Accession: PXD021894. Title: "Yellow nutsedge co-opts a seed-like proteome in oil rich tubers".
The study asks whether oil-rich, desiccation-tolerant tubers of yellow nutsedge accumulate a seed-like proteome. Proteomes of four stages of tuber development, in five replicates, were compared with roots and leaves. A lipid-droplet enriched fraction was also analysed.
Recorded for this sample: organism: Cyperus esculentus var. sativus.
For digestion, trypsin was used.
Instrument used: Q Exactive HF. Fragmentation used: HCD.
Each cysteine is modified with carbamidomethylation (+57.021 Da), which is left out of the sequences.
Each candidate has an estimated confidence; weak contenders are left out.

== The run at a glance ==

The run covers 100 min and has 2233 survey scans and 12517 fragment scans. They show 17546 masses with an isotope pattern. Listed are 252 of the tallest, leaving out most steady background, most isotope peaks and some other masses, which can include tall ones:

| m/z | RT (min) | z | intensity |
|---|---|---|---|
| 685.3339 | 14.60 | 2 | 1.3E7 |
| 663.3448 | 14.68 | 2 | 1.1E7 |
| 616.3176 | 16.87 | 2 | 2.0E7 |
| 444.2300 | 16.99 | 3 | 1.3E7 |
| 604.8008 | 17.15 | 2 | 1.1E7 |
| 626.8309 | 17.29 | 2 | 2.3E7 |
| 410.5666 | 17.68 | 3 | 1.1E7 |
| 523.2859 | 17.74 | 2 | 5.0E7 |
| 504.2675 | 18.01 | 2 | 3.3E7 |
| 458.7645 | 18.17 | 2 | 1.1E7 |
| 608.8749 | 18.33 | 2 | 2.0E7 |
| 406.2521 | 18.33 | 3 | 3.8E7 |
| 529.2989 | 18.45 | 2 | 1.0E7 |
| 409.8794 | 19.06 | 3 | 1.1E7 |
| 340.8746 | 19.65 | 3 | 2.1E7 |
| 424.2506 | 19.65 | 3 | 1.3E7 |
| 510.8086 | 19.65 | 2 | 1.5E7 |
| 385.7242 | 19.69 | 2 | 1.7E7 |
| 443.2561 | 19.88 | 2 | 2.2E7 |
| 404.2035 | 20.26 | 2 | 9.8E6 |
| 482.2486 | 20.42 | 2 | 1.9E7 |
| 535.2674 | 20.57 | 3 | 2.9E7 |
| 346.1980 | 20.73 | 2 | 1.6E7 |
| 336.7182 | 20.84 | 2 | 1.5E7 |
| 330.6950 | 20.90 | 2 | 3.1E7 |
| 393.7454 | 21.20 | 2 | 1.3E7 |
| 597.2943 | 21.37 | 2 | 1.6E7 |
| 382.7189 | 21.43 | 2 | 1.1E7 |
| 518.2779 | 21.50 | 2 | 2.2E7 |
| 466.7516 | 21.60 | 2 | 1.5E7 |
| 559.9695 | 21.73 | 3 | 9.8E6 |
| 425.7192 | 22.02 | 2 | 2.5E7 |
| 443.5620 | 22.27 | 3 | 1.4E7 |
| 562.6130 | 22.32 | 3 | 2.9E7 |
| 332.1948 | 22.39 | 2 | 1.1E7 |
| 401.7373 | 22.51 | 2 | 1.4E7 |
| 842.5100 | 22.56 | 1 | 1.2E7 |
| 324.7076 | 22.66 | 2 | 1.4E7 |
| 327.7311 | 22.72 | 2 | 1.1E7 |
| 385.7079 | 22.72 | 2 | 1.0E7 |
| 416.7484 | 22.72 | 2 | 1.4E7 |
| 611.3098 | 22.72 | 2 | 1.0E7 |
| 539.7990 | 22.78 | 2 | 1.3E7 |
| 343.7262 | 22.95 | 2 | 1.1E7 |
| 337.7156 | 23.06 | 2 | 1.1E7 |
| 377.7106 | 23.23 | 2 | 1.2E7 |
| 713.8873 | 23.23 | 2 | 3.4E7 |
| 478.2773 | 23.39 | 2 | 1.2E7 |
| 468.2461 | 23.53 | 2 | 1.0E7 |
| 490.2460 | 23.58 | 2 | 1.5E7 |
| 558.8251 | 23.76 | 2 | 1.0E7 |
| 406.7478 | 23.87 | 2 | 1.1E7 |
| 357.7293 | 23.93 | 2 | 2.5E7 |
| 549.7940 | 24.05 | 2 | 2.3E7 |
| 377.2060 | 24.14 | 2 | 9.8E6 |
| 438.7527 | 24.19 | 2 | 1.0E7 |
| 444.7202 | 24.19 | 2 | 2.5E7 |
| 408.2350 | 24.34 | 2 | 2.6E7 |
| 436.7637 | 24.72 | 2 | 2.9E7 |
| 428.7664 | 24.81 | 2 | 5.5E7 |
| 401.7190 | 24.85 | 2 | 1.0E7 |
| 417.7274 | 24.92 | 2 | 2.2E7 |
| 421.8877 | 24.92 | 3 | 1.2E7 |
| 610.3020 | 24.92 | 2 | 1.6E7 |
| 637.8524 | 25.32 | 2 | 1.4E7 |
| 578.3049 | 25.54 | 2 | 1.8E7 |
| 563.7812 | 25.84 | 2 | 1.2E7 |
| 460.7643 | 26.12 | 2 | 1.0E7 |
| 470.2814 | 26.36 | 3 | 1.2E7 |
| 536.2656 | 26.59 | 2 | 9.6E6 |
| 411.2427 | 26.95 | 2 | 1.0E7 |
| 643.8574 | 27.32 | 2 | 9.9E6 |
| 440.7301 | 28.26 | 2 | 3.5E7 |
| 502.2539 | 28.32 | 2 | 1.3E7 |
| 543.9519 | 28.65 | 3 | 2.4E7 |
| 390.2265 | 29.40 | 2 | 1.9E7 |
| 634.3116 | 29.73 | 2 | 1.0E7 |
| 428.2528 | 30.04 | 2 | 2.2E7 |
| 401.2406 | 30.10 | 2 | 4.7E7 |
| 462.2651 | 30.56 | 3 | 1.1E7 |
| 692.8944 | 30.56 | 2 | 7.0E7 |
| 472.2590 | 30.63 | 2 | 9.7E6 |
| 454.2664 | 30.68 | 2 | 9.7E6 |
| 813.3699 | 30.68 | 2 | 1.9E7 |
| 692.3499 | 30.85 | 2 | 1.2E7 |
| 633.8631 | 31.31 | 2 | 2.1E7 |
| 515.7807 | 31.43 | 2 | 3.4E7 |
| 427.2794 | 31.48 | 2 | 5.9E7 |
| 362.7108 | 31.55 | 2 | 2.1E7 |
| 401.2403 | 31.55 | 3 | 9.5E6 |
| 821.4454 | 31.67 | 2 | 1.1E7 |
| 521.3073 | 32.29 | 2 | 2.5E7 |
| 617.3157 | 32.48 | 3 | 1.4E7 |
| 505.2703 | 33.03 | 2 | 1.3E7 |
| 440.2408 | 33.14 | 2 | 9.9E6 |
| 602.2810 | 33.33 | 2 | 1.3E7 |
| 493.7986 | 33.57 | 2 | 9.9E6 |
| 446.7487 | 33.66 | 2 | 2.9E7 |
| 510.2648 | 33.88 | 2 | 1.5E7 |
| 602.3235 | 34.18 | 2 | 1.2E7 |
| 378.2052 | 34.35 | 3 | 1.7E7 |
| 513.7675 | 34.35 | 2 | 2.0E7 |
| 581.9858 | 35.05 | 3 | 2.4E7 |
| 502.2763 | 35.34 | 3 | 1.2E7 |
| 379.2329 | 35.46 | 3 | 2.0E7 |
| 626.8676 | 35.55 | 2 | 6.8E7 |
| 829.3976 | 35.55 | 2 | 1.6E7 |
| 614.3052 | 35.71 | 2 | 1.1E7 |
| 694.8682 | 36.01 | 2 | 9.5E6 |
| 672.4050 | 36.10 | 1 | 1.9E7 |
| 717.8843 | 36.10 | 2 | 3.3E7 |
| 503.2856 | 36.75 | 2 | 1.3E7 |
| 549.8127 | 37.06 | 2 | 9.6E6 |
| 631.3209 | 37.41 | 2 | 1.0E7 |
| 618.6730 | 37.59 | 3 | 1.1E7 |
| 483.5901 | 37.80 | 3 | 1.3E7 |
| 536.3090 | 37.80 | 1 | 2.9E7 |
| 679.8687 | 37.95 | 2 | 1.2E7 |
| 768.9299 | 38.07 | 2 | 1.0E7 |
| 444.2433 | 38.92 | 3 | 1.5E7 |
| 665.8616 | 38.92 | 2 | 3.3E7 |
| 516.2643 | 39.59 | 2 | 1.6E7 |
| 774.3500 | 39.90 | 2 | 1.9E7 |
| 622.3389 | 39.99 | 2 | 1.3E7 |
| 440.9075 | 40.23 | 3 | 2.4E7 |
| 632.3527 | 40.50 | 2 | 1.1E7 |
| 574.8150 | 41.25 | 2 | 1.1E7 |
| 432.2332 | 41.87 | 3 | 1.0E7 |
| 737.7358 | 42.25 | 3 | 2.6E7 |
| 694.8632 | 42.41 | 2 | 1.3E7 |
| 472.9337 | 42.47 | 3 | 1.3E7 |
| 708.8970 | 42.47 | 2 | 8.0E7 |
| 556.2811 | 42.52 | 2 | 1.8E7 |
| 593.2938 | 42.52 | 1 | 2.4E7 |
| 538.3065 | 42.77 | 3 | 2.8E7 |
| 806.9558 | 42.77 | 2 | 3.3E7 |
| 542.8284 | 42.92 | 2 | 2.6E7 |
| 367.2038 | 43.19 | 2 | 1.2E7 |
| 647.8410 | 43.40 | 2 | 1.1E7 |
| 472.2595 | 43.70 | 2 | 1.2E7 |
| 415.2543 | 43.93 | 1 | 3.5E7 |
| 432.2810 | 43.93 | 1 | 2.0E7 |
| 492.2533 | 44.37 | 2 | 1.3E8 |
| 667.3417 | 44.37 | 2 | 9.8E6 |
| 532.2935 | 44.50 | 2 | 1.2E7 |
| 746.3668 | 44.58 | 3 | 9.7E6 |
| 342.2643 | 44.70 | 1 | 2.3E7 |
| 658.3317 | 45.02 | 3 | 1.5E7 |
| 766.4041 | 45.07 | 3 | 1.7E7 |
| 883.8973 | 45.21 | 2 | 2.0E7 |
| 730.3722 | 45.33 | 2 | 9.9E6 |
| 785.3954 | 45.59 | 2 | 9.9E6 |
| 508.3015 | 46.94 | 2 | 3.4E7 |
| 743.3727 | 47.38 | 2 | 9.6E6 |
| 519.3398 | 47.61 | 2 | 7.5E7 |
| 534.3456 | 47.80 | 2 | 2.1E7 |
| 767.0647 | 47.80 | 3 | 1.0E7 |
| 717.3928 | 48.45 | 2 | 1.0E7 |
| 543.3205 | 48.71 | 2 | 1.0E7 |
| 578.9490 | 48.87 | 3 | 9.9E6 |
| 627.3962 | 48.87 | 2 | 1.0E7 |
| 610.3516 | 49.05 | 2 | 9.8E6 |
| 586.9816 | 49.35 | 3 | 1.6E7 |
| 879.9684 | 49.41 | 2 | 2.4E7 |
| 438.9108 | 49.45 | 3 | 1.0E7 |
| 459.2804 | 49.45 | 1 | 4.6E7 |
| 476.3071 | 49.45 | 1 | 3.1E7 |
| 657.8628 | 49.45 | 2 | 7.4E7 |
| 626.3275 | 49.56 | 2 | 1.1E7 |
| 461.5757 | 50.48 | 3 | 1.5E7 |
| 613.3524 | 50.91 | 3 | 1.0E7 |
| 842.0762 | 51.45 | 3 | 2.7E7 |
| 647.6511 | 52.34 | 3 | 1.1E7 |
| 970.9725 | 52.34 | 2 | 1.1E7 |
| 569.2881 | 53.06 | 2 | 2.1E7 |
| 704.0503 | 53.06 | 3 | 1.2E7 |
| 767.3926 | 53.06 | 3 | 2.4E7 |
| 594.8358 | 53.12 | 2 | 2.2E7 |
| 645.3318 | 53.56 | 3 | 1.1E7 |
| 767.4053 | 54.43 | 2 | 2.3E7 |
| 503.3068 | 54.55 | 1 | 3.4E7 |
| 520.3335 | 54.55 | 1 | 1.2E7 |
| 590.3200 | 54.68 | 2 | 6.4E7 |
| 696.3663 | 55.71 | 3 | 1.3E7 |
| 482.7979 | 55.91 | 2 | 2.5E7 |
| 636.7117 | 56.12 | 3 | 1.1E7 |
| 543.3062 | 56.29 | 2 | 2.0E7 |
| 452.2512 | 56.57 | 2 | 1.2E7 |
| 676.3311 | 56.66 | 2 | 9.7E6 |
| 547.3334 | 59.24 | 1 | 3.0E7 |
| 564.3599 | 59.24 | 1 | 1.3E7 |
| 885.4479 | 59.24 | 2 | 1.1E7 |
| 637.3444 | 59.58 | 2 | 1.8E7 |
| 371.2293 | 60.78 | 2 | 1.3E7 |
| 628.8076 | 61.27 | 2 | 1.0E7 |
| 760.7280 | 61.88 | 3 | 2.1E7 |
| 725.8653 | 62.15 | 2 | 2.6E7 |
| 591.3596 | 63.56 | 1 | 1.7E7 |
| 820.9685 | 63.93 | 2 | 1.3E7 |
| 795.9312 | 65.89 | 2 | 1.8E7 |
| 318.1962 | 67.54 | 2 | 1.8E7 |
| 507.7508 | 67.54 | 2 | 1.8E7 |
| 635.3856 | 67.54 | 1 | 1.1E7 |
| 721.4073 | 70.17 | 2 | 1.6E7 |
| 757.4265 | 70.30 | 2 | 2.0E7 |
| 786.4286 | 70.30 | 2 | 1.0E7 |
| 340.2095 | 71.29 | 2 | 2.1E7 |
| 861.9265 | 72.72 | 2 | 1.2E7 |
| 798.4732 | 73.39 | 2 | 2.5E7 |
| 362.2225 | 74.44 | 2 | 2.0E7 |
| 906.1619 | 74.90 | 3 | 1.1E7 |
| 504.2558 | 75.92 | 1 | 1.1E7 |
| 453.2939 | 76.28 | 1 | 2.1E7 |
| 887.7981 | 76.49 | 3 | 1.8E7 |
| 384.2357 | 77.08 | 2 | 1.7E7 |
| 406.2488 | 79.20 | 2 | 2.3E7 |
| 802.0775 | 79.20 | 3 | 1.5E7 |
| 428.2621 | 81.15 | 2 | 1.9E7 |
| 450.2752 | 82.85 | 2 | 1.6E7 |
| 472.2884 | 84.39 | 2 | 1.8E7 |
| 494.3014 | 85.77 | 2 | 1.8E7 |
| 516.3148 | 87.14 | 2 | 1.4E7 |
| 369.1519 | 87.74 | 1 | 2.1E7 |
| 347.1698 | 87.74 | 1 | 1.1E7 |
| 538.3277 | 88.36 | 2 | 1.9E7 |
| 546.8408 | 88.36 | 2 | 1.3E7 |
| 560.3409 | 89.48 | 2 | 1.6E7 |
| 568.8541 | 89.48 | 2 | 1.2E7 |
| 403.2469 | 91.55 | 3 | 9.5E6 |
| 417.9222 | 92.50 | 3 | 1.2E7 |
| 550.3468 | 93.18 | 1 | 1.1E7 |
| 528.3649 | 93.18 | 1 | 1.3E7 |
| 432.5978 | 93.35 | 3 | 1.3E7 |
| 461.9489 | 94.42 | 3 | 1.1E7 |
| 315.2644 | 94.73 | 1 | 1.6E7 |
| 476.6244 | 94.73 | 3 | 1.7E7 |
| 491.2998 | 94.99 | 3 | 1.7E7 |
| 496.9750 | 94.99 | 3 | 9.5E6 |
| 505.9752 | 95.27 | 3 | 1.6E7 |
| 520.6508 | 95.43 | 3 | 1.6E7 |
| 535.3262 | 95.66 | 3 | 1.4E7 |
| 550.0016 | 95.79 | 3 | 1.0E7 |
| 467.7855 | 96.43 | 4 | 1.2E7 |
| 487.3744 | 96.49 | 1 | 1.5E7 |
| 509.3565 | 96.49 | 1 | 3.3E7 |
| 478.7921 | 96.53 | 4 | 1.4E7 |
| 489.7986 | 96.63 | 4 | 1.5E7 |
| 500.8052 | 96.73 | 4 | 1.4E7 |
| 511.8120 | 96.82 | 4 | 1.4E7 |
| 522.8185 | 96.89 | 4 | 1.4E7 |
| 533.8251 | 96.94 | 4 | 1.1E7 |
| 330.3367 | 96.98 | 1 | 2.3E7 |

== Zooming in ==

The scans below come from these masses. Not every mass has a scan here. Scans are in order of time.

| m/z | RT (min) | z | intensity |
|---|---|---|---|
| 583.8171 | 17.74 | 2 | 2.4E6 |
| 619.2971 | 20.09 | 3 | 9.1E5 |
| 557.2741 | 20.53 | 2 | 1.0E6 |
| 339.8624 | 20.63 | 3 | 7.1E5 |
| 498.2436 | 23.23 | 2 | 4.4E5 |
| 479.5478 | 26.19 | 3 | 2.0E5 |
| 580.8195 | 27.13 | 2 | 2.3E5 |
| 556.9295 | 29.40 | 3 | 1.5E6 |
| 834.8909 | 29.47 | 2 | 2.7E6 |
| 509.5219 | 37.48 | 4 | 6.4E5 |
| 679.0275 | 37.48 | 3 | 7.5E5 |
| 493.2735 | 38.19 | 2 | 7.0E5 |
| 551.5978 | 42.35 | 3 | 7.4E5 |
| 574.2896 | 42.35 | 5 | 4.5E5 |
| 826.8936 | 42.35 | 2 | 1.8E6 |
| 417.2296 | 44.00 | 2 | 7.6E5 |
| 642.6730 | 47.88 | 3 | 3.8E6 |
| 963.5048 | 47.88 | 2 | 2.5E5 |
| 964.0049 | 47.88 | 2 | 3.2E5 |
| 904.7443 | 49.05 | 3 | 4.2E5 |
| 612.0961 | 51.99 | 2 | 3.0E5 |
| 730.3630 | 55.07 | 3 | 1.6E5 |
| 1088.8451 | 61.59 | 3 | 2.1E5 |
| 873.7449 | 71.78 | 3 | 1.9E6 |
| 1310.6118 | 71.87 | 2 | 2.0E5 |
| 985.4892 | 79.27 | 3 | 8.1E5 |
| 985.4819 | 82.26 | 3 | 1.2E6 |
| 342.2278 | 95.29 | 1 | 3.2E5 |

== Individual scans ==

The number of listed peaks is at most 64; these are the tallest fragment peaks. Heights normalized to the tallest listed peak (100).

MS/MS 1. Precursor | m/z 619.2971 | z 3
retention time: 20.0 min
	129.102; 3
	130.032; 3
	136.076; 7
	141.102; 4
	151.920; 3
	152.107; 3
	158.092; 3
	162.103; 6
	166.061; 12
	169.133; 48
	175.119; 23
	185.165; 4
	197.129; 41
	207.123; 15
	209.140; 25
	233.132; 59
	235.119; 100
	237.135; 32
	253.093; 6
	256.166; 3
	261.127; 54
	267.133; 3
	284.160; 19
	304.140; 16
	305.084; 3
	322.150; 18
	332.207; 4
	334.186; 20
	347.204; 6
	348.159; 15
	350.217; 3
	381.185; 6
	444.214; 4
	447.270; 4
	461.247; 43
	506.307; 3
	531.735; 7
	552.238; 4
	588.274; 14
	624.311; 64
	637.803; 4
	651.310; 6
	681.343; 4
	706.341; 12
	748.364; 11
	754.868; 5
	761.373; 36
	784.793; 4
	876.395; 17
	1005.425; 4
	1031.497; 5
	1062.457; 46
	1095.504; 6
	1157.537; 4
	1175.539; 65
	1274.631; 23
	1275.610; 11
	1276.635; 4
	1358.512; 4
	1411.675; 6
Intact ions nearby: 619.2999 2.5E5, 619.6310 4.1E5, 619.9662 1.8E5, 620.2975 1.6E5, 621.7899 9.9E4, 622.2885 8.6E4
Peak identities: 136.076 (Y immonium) | 158.092 (y1-NH3) | 175.119 (y1) | 197.129 (b2-CH4SO) | 207.123 (internal PH-CO) | 209.140 (internal HV-CO) | 233.132 (a2) | 235.119 (internal PH) | 237.135 (internal HV) | 253.093 (internal DH) | 261.127 (b2) | 284.160 (b3-CH4SO) | 304.140 (internal SPH-H2O) | 322.150 (internal SPH) | 334.186 (internal PHV) | 347.204 (y3) | 348.159 (b3) | 350.217 (internal HVL) | 381.185 (y6²⁺) | 444.214 (y4-NH3) | 447.270 (internal PHVL) | 461.247 (y4) | 531.735 (y9²⁺) | 588.274 (y10²⁺) | 624.311 (y5) | 637.803 (y11²⁺) | 681.343 (b6) | 706.341 (y12²⁺) | 754.868 (y13²⁺) | 761.373 (y6) | 876.395 (y7) | 1005.425 (y8) | 1062.457 (y9) | 1095.504 (b10) | 1157.537 (y10-H2O) | 1175.539 (y10) | 1274.631 (y11) | 1411.675 (y12)
Possible identities:
  M[Oxidation]LSPHVLGEDHYNTAR (0.99)

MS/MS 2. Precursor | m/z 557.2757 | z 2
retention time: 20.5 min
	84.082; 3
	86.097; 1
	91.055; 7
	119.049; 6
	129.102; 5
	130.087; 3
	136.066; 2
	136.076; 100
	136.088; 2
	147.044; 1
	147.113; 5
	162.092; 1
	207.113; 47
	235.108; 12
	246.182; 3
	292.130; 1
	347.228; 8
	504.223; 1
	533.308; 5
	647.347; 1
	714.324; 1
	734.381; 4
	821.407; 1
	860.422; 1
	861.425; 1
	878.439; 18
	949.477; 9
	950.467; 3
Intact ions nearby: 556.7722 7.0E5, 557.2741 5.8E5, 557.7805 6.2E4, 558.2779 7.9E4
Peak identities: 84.082 (K-NH3 immonium) | 129.102 (y1-H2O) | 130.087 (y1-NH3) | 136.076 (Y immonium) | 147.113 (y1) | 207.113 (a2) | 235.108 (b2) | 246.182 (y2) | 292.130 (b3) | 347.228 (y3) | 533.308 (y4) | 647.347 (y5) | 734.381 (y6) | 821.407 (y7) | 860.422 (y8-H2O) | 861.425 (y8-H2O+i) | 878.439 (y8) | 949.477 (y9)
Possible identities:
  YAGSSNWTVK at M+1 (0.99)

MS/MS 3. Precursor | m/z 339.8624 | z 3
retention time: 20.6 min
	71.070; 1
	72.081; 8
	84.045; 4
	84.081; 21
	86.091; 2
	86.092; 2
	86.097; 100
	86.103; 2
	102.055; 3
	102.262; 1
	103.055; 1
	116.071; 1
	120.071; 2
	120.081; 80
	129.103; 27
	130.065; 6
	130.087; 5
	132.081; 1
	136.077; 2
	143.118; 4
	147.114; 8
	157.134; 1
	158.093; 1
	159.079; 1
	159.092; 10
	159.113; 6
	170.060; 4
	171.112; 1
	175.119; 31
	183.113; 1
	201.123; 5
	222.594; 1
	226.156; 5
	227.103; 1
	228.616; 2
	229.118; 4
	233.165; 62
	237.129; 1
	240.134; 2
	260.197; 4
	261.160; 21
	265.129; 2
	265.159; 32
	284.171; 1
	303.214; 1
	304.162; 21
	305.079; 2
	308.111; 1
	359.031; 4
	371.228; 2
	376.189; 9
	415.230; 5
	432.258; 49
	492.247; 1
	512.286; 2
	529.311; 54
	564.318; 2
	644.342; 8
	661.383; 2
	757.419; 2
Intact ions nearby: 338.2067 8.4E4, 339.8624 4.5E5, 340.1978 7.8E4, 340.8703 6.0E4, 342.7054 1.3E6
Peak identities: 84.045 (E-H2O immonium) | 84.081 (K-NH3 immonium) | 86.097 (L/I immonium) | 102.055 (E immonium) | 120.081 (F immonium) | 158.093 (y1-NH3) | 175.119 (y1) | 201.123 (internal LD-CO) | 226.156 (internal PK) | 229.118 (internal LD) | 233.165 (a2) | 261.160 (b2) | 265.159 (y4²⁺) | 304.162 (y2) | 376.189 (internal FLD) | 415.230 (y3-NH3) | 432.258 (y3) | 512.286 (y4-NH3) | 529.311 (y4) | 644.342 (y5) | 757.419 (y6)
Possible identities:
  IFLDPKER (0.99)

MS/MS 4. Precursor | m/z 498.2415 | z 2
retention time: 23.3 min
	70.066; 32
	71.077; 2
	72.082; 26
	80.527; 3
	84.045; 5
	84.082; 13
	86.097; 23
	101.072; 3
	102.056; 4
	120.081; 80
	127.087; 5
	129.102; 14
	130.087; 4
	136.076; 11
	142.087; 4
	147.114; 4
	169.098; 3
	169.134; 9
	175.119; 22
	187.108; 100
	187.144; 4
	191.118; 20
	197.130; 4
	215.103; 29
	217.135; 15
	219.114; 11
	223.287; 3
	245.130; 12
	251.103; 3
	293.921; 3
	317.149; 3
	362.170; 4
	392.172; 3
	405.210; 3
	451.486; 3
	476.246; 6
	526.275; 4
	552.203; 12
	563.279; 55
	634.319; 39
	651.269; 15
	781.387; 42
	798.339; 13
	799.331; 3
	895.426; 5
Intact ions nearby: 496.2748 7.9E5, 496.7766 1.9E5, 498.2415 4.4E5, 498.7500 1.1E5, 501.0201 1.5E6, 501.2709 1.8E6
Peak identities: 72.082 (V immonium) | 84.045 (E-H2O immonium) | 102.056 (E immonium) | 120.081 (F immonium) | 175.119 (y1) | 187.108 (a2) | 191.118 (internal FA-CO) | 215.103 (b2) | 219.114 (internal FA) | 362.170 (b3) | 405.210 (y3) | 476.246 (y4) | 563.279 (y5) | 634.319 (y6) | 781.387 (y7)
Possible identities:
  DVFASATER (0.99)

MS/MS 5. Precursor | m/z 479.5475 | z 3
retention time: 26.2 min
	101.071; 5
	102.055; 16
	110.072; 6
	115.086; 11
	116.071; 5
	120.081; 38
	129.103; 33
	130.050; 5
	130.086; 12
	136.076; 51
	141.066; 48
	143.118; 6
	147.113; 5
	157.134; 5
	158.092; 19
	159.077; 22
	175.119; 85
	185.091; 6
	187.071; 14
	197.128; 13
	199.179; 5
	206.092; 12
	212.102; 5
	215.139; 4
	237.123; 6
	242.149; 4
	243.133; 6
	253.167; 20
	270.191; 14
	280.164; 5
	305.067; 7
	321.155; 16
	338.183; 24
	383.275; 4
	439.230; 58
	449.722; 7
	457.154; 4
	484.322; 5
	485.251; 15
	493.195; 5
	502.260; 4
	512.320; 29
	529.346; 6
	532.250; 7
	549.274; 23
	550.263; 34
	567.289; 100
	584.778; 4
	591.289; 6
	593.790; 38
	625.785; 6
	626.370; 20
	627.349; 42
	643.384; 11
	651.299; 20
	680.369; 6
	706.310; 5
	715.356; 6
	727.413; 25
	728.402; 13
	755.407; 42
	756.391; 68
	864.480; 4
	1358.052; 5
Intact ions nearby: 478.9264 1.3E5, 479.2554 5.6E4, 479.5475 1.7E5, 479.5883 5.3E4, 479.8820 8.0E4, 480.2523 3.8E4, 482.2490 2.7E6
Peak identities: 102.055 (E immonium) | 120.081 (F immonium) | 136.076 (Y immonium) | 158.092 (y1-NH3) | 159.077 (a2) | 175.119 (y1) | 187.071 (b2) | 321.155 (y2-NH3) | 338.183 (y2) | 485.251 (y3) | 593.790 (y9-CH4SO²⁺) | 625.785 (y9²⁺) | 715.356 (y5-CH4SO)
Possible identities:
  ADGEREFM[Oxidation]FYR (0.90)

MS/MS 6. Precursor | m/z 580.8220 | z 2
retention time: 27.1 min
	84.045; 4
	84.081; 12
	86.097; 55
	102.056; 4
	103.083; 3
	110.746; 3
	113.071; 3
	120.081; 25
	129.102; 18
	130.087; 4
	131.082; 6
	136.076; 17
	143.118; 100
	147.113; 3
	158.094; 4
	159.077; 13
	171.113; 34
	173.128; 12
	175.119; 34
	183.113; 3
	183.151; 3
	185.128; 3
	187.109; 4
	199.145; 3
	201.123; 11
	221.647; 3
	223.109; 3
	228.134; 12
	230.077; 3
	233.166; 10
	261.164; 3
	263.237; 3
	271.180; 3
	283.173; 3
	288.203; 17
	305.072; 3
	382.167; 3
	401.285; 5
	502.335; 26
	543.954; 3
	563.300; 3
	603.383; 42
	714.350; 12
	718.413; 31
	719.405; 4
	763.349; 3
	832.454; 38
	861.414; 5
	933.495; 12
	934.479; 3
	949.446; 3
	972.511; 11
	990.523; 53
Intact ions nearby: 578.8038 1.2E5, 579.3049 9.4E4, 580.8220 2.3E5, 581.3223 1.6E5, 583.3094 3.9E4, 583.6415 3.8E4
Peak identities: 86.097 (L/I immonium) | 131.082 (internal GT-CO) | 143.118 (a2) | 158.094 (y1-NH3) | 159.077 (internal GT) | 171.113 (b2) | 175.119 (y1) | 228.134 (b3) | 230.077 (internal ND) | 288.203 (y2) | 401.285 (y3) | 502.335 (y4) | 603.383 (y5) | 718.413 (y6) | 832.454 (y7) | 933.495 (y8) | 972.511 (y9-H2O) | 990.523 (y9)
Possible identities:
  GLGTNDTTLIR (0.90)

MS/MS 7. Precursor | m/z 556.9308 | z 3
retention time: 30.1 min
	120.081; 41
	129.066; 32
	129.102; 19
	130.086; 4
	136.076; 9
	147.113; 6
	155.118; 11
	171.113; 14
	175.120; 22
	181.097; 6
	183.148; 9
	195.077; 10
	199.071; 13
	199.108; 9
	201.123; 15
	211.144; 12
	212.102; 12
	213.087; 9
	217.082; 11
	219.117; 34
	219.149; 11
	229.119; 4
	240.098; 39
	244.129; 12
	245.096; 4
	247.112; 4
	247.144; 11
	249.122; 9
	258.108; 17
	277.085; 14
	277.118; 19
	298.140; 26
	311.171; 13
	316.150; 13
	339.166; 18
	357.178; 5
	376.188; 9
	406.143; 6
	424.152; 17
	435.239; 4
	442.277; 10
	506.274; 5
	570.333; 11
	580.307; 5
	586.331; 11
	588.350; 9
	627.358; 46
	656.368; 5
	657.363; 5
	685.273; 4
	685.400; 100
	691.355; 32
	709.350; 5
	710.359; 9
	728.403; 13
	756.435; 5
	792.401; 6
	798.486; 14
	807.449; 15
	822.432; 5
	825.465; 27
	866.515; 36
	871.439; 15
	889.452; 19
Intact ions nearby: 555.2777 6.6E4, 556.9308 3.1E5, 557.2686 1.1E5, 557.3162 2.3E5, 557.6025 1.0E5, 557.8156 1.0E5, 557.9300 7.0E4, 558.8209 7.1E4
Peak identities: 120.081 (F immonium) | 175.120 (y1) | 240.098 (b2-H2O) | 258.108 (b2) | 339.166 (b3-H2O) | 357.178 (b3) | 376.188 (internal VFE) | 406.143 (internal FEM[Oxidation]-H2O) | 424.152 (internal FEM[Oxidation]) | 435.239 (y3) | 442.277 (y4-CH4SO) | 506.274 (y4) | 570.333 (y6-CH4SO) | 627.358 (y7-CH4SO) | 691.355 (y7) | 728.403 (y8-CH4SO) | 792.401 (y8) | 871.439 (y9-H2O) | 889.452 (y9)
Possible identities:
  EQVFEM[Oxidation]PTGGAAIM[Oxidation]R (0.99)

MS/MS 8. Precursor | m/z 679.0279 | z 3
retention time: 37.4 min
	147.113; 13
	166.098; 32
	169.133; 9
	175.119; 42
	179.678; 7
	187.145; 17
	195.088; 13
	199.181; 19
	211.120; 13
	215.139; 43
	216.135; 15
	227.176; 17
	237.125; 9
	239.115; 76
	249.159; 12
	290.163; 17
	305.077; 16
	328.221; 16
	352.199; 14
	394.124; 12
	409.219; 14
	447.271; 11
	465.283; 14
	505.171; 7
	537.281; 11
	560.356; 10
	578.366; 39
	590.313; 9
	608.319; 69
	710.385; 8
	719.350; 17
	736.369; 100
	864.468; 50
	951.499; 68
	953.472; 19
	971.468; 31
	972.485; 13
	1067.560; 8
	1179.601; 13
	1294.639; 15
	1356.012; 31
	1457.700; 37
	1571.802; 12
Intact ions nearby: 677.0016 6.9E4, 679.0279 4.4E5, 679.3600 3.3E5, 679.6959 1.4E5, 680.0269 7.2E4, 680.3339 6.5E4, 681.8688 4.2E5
Peak identities: 175.119 (y1) | 187.145 (internal TL-CO) | 199.181 (internal LI-CO) | 211.120 (a2) | 215.139 (internal TL) | 216.135 (internal SK) | 227.176 (internal LI) | 239.115 (b2) | 328.221 (internal TLI) | 352.199 (b3) | 394.124 (internal YDD) | 409.219 (y3) | 447.271 (b4-H2O) | 465.283 (b4) | 537.281 (y4) | 560.356 (b5-H2O) | 578.366 (b5) | 590.313 (y10²⁺) | 608.319 (y5) | 719.350 (y6-NH3) | 736.369 (y6) | 864.468 (y7) | 951.499 (y8) | 953.472 (b8-H2O) | 1179.601 (y10) | 1294.639 (y11) | 1457.700 (y12)
Possible identities:
  HTLIIYDDLSKQAQAYR (0.99)

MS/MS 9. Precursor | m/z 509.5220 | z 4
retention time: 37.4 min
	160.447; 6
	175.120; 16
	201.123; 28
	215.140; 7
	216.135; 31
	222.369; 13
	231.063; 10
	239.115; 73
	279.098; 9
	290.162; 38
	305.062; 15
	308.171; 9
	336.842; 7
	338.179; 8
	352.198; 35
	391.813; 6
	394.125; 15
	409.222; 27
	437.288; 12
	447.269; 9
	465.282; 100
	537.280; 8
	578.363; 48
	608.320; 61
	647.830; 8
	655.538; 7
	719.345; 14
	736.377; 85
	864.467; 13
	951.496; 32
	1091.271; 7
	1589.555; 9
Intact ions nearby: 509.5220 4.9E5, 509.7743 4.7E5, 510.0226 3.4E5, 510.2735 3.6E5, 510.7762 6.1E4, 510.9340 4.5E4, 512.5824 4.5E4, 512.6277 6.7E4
The same neutral mass as scan 8, in a different charge state and at about the same time. The peaks in common include scan 8's b5, y1, y3, y4, y5, y6, y7 and y8.
Peak identities: 175.120 (y1) | 201.123 (internal LS) | 215.140 (internal TL) | 216.135 (internal SK) | 231.063 (internal DD) | 239.115 (b2) | 279.098 (internal YD) | 338.179 (y2) | 352.198 (b3) | 394.125 (internal YDD) | 409.222 (y3) | 437.288 (a4) | 447.269 (b4-H2O) | 465.282 (b4) | 537.280 (y4) | 578.363 (b5) | 608.320 (y5) | 647.830 (y11²⁺) | 719.345 (y6-NH3) | 736.377 (y6) | 864.467 (y7) | 951.496 (y8)
Possible identities:
  HTLIIYDDLSKQAQAYR (0.99)

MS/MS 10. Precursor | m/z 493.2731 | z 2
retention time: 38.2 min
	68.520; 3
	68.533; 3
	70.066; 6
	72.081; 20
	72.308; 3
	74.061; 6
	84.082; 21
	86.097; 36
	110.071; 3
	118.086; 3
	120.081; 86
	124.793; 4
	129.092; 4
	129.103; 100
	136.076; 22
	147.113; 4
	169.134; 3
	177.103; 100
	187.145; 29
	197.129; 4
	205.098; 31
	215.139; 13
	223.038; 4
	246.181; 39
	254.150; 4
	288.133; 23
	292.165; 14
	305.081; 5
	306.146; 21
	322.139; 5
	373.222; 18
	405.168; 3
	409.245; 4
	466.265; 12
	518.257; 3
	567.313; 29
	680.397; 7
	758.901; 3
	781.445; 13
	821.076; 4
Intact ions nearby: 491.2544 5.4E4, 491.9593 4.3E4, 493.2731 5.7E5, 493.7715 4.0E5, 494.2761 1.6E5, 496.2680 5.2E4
Peak identities: 72.081 (V immonium) | 74.061 (T immonium) | 84.082 (K-NH3 immonium) | 86.097 (L/I immonium) | 118.086 (y1) | 120.081 (F immonium) | 136.076 (Y immonium) | 177.103 (a2) | 187.145 (internal TI-CO) | 197.129 (internal TI-H2O) | 205.098 (b2) | 215.139 (internal TI) | 246.181 (y2) | 288.133 (b3-H2O) | 292.165 (internal YK) | 306.146 (b3) | 322.139 (internal TGY) | 409.245 (y3) | 466.265 (y4) | 567.313 (y5) | 680.397 (y6) | 781.445 (y7)
Possible identities:
  GFTITGYKV (0.99)

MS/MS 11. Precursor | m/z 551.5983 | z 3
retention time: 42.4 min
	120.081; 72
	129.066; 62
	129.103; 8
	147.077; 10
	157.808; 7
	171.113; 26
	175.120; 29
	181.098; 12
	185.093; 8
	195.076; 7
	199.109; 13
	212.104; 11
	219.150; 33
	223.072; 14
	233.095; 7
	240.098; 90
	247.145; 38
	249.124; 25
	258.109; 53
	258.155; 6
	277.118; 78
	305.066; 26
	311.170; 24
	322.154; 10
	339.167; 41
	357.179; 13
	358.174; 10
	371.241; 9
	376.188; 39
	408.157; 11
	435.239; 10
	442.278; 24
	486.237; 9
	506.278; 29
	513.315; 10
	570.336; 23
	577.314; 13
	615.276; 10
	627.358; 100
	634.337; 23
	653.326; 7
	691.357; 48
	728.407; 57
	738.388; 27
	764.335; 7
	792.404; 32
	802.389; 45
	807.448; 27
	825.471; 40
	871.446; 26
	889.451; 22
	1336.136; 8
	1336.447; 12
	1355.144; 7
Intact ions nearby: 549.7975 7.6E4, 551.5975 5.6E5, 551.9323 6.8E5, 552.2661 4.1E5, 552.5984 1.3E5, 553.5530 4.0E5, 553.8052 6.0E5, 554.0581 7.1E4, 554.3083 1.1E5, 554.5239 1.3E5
Against scan 7, the neutral mass is about 16.00 Da lighter. The peaks in common include that scan's b2, b3, y1, y3, y4, y7, y8 and y9.
Peak identities: 120.081 (F immonium) | 175.120 (y1) | 240.098 (b2-H2O) | 258.109 (b2) | 258.155 (y2-CH4SO) | 322.154 (y2) | 339.167 (b3-H2O) | 357.179 (b3) | 358.174 (internal VFE-H2O) | 371.241 (y3-CH4SO) | 376.188 (internal VFE) | 408.157 (internal FEM) | 435.239 (y3) | 442.278 (y4-CH4SO) | 486.237 (b4-H2O) | 506.278 (y4) | 513.315 (y5-CH4SO) | 570.336 (y6-CH4SO) | 577.314 (y5) | 615.276 (b5-H2O) | 627.358 (y7-CH4SO) | 634.337 (y6) | 691.357 (y7) | 728.407 (y8-CH4SO) | 764.335 (b6) | 792.404 (y8) | 871.446 (y9-H2O) | 889.451 (y9)
Possible identities:
  EQVFEMPTGGAAIM[Oxidation]R (0.99)

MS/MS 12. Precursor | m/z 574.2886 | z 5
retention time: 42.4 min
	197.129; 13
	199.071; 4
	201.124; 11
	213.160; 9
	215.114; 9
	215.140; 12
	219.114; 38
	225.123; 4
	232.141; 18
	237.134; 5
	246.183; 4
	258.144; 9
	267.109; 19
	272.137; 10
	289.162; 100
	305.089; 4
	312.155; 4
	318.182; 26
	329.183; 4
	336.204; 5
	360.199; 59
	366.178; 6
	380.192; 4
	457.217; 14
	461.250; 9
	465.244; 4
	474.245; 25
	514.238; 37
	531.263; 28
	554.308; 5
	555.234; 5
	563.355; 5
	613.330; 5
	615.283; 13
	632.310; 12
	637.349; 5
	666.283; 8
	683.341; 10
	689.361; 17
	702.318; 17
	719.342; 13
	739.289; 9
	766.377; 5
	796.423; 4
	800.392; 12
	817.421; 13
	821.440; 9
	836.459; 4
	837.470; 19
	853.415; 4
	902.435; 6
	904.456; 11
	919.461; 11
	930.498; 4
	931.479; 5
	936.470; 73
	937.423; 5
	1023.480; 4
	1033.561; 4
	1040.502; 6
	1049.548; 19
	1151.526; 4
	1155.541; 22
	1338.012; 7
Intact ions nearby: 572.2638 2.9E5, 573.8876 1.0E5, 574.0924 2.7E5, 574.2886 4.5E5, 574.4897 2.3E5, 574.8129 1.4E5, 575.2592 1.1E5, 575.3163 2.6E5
Peak identities: 201.124 (internal LS) | 215.114 (y2-NH3) | 219.114 (b2) | 232.141 (y2) | 237.134 (internal VH) | 267.109 (internal HE) | 272.137 (y3-NH3) | 289.162 (y3) | 318.182 (b3) | 336.204 (internal VVH) | 360.199 (y4) | 366.178 (internal VHE) | 380.192 (internal HEL) | 457.217 (y5-NH3) | 465.244 (internal VVHE) | 474.245 (y5) | 514.238 (y6-NH3) | 531.263 (y6) | 554.308 (b5) | 615.283 (y7-NH3) | 632.310 (y7) | 702.318 (y8-NH3) | 719.342 (y8) | 902.435 (y10-NH3) | 904.456 (y19-H2O²⁺) | 919.461 (y10) | 1040.502 (b9) | 1155.541 (b10)
Possible identities:
  AFVVHELEDDLGKGGHELSLSTGNAGGR at M+2 (0.99)

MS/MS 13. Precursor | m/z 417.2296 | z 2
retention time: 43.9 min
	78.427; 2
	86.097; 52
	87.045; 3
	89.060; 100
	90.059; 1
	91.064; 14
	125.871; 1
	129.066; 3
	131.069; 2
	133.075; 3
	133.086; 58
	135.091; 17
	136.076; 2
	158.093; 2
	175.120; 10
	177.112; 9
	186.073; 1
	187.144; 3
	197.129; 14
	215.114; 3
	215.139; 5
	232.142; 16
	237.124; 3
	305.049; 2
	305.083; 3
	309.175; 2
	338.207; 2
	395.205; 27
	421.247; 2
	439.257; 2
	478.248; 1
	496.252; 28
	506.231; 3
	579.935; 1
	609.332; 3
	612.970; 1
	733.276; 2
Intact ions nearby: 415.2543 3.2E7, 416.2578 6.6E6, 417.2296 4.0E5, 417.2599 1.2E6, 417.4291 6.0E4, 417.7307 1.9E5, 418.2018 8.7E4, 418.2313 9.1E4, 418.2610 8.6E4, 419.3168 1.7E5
Peak identities: 86.097 (L/I immonium) | 136.076 (Y immonium) | 158.093 (y1-NH3) | 175.120 (y1) | 187.144 (internal LT-CO) | 197.129 (a2) | 215.114 (y2-NH3) | 215.139 (internal LT) | 232.142 (y2) | 338.207 (b3) | 395.205 (y3) | 421.247 (b4-H2O) | 439.257 (b4) | 478.248 (y4-H2O) | 496.252 (y4) | 609.332 (y5)
Possible identities:
  [Gln->pyro-Glu]-QLLTYGR (0.99)

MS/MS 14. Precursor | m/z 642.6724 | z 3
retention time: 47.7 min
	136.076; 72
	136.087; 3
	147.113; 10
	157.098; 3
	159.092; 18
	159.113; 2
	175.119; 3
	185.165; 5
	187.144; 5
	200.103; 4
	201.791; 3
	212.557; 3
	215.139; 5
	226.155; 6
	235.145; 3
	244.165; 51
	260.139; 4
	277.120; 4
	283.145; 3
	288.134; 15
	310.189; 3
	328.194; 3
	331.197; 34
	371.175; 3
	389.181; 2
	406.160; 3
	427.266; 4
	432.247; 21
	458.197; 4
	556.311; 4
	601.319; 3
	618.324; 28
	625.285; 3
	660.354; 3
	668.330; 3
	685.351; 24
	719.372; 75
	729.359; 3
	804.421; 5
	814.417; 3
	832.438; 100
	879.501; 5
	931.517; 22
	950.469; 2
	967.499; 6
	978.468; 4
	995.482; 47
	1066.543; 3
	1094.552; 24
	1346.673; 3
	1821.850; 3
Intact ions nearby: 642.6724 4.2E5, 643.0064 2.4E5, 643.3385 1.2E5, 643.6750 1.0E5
Peak identities: 136.076 (Y immonium) | 147.113 (y1) | 157.098 (y3-H2O²⁺) | 159.092 (W immonium) | 187.144 (internal IT-CO) | 200.103 (internal AQ) | 215.139 (internal IT) | 226.155 (y2-H2O) | 244.165 (y2) | 260.139 (internal TW-CO) | 277.120 (internal EF) | 288.134 (internal TW) | 310.189 (b3-H2O) | 328.194 (b3) | 331.197 (y3) | 389.181 (internal TWT) | 406.160 (internal EEF) | 427.266 (b4) | 432.247 (y4) | 556.311 (b5) | 618.324 (y5) | 668.330 (b6-NH3) | 685.351 (b6) | 719.372 (y6) | 931.517 (y8) | 995.482 (b8) | 1094.552 (b9)
Possible identities:
  KAQVEEFYVITWTSPK (0.99)

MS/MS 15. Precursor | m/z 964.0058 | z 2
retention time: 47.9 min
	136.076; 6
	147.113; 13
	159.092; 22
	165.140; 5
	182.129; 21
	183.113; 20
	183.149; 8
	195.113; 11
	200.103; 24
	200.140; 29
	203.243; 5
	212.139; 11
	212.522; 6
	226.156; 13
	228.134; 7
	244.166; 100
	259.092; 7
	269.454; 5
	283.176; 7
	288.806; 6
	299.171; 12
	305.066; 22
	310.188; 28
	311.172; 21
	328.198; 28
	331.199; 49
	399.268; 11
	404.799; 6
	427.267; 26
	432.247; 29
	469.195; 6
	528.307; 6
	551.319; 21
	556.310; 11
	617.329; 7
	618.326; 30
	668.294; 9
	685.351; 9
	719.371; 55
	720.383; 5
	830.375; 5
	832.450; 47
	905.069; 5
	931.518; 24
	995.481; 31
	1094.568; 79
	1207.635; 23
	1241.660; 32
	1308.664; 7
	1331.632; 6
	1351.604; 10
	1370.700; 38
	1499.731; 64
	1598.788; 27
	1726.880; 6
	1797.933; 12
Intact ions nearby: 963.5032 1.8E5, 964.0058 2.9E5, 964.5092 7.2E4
Peak identities: 136.076 (Y immonium) | 147.113 (y1) | 159.092 (W immonium) | 182.129 (b2-H2O) | 183.113 (b2-NH3) | 200.103 (internal AQ) | 200.140 (b2) | 226.156 (y2-H2O) | 228.134 (internal QV) | 244.166 (y2) | 259.092 (internal EE) | 299.171 (internal AQV) | 310.188 (b3-H2O) | 311.172 (b3-NH3) | 328.198 (b3) | 331.199 (y3) | 399.268 (a4) | 427.267 (b4) | 432.247 (y4) | 556.310 (b5) | 618.326 (y5) | 685.351 (b6) | 719.371 (y6) | 832.450 (y7) | 931.518 (y8) | 995.481 (b8) | 1094.568 (b9) | 1207.635 (b10) | 1241.660 (y10) | 1370.700 (y11) | 1499.731 (y12) | 1726.880 (y14)
Possible identities:
  KAQVEEFYVITWTSPK at M+1 (0.98)

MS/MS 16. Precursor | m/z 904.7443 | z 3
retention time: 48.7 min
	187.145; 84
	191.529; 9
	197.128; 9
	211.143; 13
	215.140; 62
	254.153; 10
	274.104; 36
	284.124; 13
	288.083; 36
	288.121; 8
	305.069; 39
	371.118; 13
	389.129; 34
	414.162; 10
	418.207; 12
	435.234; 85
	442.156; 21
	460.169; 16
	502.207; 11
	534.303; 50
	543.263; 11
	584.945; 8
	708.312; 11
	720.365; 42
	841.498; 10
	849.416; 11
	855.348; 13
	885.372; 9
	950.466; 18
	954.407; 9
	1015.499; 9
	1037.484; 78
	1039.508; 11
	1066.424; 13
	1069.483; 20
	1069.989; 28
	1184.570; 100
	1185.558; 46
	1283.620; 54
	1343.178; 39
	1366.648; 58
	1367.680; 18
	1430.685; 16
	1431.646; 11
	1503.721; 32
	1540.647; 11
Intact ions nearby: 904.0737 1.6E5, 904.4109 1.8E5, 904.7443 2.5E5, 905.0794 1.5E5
Peak identities: 187.145 (a2) | 197.128 (b2-H2O) | 215.140 (b2) | 254.153 (b3-H2O) | 274.104 (internal TGD) | 284.124 (internal DAP) | 288.083 (internal GDD) | 288.121 (internal GET) | 389.129 (internal TGDD) | 418.207 (y3-NH3) | 435.234 (y3) | 502.207 (b5) | 534.303 (y4) | 708.312 (internal PGETWH) | 720.365 (y6) | 849.416 (y7) | 950.466 (y8) | 1037.484 (y9) | 1069.483 (y18²⁺) | 1069.989 (y18²⁺+i) | 1184.570 (y10) | 1283.620 (y11) | 1430.685 (y12) | 1503.721 (y13-CH4SO)
Possible identities:
  ITGDDAPGETWHM[Oxidation]VFSTEGEVPYR at M+2 (0.65)
  ITGDDAPGETWHM[Oxidation]VFSTDGEIPYR at M+2 (0.25)
More than one peptide fits the precursor and some of the fragments.

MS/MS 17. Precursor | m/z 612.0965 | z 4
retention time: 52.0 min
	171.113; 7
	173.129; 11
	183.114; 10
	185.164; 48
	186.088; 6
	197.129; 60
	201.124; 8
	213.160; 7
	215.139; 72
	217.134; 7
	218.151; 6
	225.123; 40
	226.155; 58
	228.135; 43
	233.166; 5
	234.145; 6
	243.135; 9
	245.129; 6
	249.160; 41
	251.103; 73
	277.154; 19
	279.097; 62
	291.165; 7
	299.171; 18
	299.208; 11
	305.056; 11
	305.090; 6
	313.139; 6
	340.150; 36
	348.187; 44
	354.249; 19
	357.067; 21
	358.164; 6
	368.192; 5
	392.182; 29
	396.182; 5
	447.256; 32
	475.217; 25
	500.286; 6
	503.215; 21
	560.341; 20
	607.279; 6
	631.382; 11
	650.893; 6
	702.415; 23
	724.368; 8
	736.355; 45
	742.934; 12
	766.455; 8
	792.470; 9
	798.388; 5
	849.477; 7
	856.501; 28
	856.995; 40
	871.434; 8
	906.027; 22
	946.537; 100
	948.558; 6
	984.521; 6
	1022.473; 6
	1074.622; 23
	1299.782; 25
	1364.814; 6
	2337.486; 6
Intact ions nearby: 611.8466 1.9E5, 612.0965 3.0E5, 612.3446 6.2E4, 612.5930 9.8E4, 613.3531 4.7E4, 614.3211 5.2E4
Peak identities: 171.113 (internal AV) | 185.164 (internal LV-CO) | 186.088 (internal AN) | 213.160 (internal LV) | 215.139 (a2) | 217.134 (internal PF-CO) | 225.123 (b2-H2O) | 226.155 (internal PK) | 228.135 (internal VGA) | 234.145 (y2) | 243.135 (b2) | 245.129 (internal PF) | 249.160 (internal YL-CO) | 251.103 (internal DY-CO) | 277.154 (internal YL) | 279.097 (internal DY) | 291.165 (y3) | 299.171 (internal GAVA) | 340.150 (b3-H2O) | 348.187 (y4) | 354.249 (internal PKK) | 358.164 (b3) | 392.182 (internal LDY) | 447.256 (y5) | 500.286 (b14³⁺) | 503.215 (b4-H2O) | 560.341 (y6) | 631.382 (y7) | 702.415 (y8) | 742.934 (y15²⁺) | 792.470 (y16²⁺) | 849.477 (y9) | 856.501 (y18²⁺) | 856.995 (y18²⁺+i) | 906.027 (y19²⁺) | 946.537 (y10) | 1074.622 (y11) | 1299.782 (y13)
Possible identities:
  ELDYLVGAVANPKKPFAAIVGGSK at M+1 (0.99)

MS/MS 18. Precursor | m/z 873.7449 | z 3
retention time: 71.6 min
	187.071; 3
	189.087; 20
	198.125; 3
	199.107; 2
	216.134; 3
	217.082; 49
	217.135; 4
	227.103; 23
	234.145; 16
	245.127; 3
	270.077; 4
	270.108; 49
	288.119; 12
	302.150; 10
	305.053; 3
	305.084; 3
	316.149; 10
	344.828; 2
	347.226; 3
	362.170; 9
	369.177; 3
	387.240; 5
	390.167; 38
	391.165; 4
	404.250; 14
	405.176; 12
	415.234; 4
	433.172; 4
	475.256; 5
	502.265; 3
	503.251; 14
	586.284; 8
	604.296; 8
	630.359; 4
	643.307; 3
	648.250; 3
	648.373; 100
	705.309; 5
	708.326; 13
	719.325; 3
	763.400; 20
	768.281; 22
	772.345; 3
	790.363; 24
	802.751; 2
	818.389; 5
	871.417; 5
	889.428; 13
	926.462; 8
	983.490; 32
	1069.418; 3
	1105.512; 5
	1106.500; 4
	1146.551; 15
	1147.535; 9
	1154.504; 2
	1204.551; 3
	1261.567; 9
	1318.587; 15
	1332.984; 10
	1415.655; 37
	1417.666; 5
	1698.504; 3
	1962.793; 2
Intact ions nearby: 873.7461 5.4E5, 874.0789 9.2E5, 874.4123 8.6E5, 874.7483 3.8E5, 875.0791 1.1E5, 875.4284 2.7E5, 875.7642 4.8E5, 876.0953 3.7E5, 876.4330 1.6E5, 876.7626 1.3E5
Peak identities: 187.071 (internal GE) | 189.087 (a2) | 216.134 (y2-H2O) | 217.082 (b2) | 217.135 (internal PF-CO) | 234.145 (y2) | 245.127 (internal PF) | 270.108 (internal PGD) | 302.150 (internal PFG) | 316.149 (b3) | 347.226 (y3) | 369.177 (internal VPGD) | 404.250 (y4) | 415.234 (internal PFGL) | 433.172 (internal PGDY) | 502.265 (internal PFGLS) | 630.359 (y6-H2O) | 648.373 (y6) | 708.326 (y13²⁺) | 763.400 (y7) | 926.462 (y8) | 983.490 (y9) | 1146.551 (y10) | 1204.551 (b11) | 1261.567 (y11) | 1318.587 (y12) | 1415.655 (y13)
Possible identities:
  SEVPDYLN[Deamidated]GEVPGDYGYDPFGLSK (0.55)
  SEVPDYLNGEVPGDYGYDPFGLSK at M+1 (0.35)
Either deamidation, or the instrument picked a heavier isotope.

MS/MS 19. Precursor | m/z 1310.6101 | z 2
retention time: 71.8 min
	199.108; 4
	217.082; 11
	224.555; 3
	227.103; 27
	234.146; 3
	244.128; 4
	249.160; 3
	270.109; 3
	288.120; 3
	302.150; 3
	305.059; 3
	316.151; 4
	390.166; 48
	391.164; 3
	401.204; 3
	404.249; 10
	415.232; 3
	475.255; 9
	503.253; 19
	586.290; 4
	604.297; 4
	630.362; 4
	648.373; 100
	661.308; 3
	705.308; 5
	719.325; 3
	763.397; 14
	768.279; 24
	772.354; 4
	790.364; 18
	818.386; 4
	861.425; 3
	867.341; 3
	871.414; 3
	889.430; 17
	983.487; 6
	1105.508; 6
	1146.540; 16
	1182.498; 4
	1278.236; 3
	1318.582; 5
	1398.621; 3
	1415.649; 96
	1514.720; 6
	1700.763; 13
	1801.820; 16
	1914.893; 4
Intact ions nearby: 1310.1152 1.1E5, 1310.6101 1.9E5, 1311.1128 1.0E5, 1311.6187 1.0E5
Peak identities: 217.082 (b2) | 234.146 (y2) | 270.109 (internal PGD) | 302.150 (internal PFG) | 316.151 (b3) | 404.249 (y4) | 415.232 (internal PFGL) | 630.362 (y6-H2O) | 648.373 (y6) | 763.397 (y7) | 983.487 (y9) | 1146.540 (y10) | 1318.582 (y12) | 1398.621 (y13-NH3) | 1415.649 (y13) | 1514.720 (y14) | 1700.763 (y16)
Possible identities:
  SEVPDYLNGEVPGDYGYDPFGLSK at M+2 (0.75)
  SEVPDYLN[Deamidated]GEVPGDYGYDPFGLSK at M+1 (0.20)
Either deamidation, or the instrument picked a heavier isotope.

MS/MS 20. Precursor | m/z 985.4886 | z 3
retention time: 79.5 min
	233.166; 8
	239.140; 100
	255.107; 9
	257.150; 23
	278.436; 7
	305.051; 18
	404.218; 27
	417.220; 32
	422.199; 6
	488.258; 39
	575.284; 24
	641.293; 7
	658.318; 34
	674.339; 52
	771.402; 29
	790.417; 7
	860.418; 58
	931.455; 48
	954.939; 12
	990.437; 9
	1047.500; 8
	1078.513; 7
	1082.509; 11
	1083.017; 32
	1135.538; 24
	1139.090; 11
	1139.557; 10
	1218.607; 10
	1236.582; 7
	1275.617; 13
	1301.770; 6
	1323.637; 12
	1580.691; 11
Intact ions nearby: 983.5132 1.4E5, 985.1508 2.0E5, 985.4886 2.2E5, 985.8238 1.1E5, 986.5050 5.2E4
Peak identities: 417.220 (y4) | 422.199 (y7-NH3²⁺) | 488.258 (y5) | 674.339 (y6) | 860.418 (y7) | 931.455 (y8) | 1078.513 (y9) | 1135.538 (y10) | 1236.582 (y11)
Possible identities:
  TLFNGTLALTGRDQETTGFAWWAGNAR (0.90)

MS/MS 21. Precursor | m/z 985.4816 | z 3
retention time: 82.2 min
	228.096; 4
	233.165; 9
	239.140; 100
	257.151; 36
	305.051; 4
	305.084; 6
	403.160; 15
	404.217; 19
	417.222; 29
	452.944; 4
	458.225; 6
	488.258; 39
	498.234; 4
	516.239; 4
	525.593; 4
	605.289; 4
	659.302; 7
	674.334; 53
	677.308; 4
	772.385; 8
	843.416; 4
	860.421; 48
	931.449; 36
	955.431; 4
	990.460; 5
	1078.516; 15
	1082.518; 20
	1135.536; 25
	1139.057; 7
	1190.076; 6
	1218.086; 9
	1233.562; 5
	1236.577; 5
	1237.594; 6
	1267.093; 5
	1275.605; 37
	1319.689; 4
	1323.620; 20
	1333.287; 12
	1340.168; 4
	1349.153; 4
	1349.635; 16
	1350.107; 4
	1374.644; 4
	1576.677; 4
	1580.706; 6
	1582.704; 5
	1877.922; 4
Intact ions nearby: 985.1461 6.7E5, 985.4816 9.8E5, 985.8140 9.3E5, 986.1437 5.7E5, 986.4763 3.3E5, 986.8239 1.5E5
Same precursor as scan 20, but 3 min later. Recurring here: that scan's y4, y5, y6, y7, y8, y9, y10 and y11.
Peak identities: 417.222 (y4) | 488.258 (y5) | 516.239 (b5-NH3) | 674.334 (y6) | 860.421 (y7) | 931.449 (y8) | 1078.516 (y9) | 1135.536 (y10) | 1236.577 (y11)
Possible identities:
  TLFNGTLALTGRDQETTGFAWWAGNAR (0.90)

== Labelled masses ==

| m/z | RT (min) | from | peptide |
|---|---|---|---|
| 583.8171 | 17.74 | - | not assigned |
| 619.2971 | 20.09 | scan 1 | M[Oxidation]LSPHVLGEDHYNTAR |
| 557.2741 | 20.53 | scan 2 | YAGSSNWTVK at M+1 |
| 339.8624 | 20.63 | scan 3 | IFLDPKER |
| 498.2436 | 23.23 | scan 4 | DVFASATER |
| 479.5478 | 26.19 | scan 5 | ADGEREFM[Oxidation]FYR |
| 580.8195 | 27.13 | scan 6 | GLGTNDTTLIR |
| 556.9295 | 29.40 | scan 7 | EQVFEM[Oxidation]PTGGAAIM[Oxidation]R |
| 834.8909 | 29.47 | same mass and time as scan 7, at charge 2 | EQVFEM[Oxidation]PTGGAAIM[Oxidation]R |
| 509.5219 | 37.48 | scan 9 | HTLIIYDDLSKQAQAYR |
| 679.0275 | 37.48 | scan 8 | HTLIIYDDLSKQAQAYR |
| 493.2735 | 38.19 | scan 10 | GFTITGYKV |
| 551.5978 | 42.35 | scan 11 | EQVFEMPTGGAAIM[Oxidation]R |
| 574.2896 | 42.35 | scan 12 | AFVVHELEDDLGKGGHELSLSTGNAGGR at M+2 |
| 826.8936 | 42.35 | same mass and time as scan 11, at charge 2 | EQVFEMPTGGAAIM[Oxidation]R |
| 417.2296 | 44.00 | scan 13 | [Gln->pyro-Glu]-QLLTYGR |
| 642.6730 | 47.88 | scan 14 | KAQVEEFYVITWTSPK |
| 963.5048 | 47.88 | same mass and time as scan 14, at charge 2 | KAQVEEFYVITWTSPK |
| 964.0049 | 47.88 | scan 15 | KAQVEEFYVITWTSPK at M+1 |
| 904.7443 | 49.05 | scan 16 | ITGDDAPGETWHM[Oxidation]VFSTEGEVPYR at M+2 (uncertain) |
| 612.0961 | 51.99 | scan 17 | ELDYLVGAVANPKKPFAAIVGGSK at M+1 |
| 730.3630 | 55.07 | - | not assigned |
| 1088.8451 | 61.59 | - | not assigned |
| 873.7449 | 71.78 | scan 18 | SEVPDYLN[Deamidated]GEVPGDYGYDPFGLSK (uncertain) |
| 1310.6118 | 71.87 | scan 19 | SEVPDYLNGEVPGDYGYDPFGLSK at M+2 (uncertain) |
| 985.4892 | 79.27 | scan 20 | TLFNGTLALTGRDQETTGFAWWAGNAR |
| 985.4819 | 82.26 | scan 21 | TLFNGTLALTGRDQETTGFAWWAGNAR |
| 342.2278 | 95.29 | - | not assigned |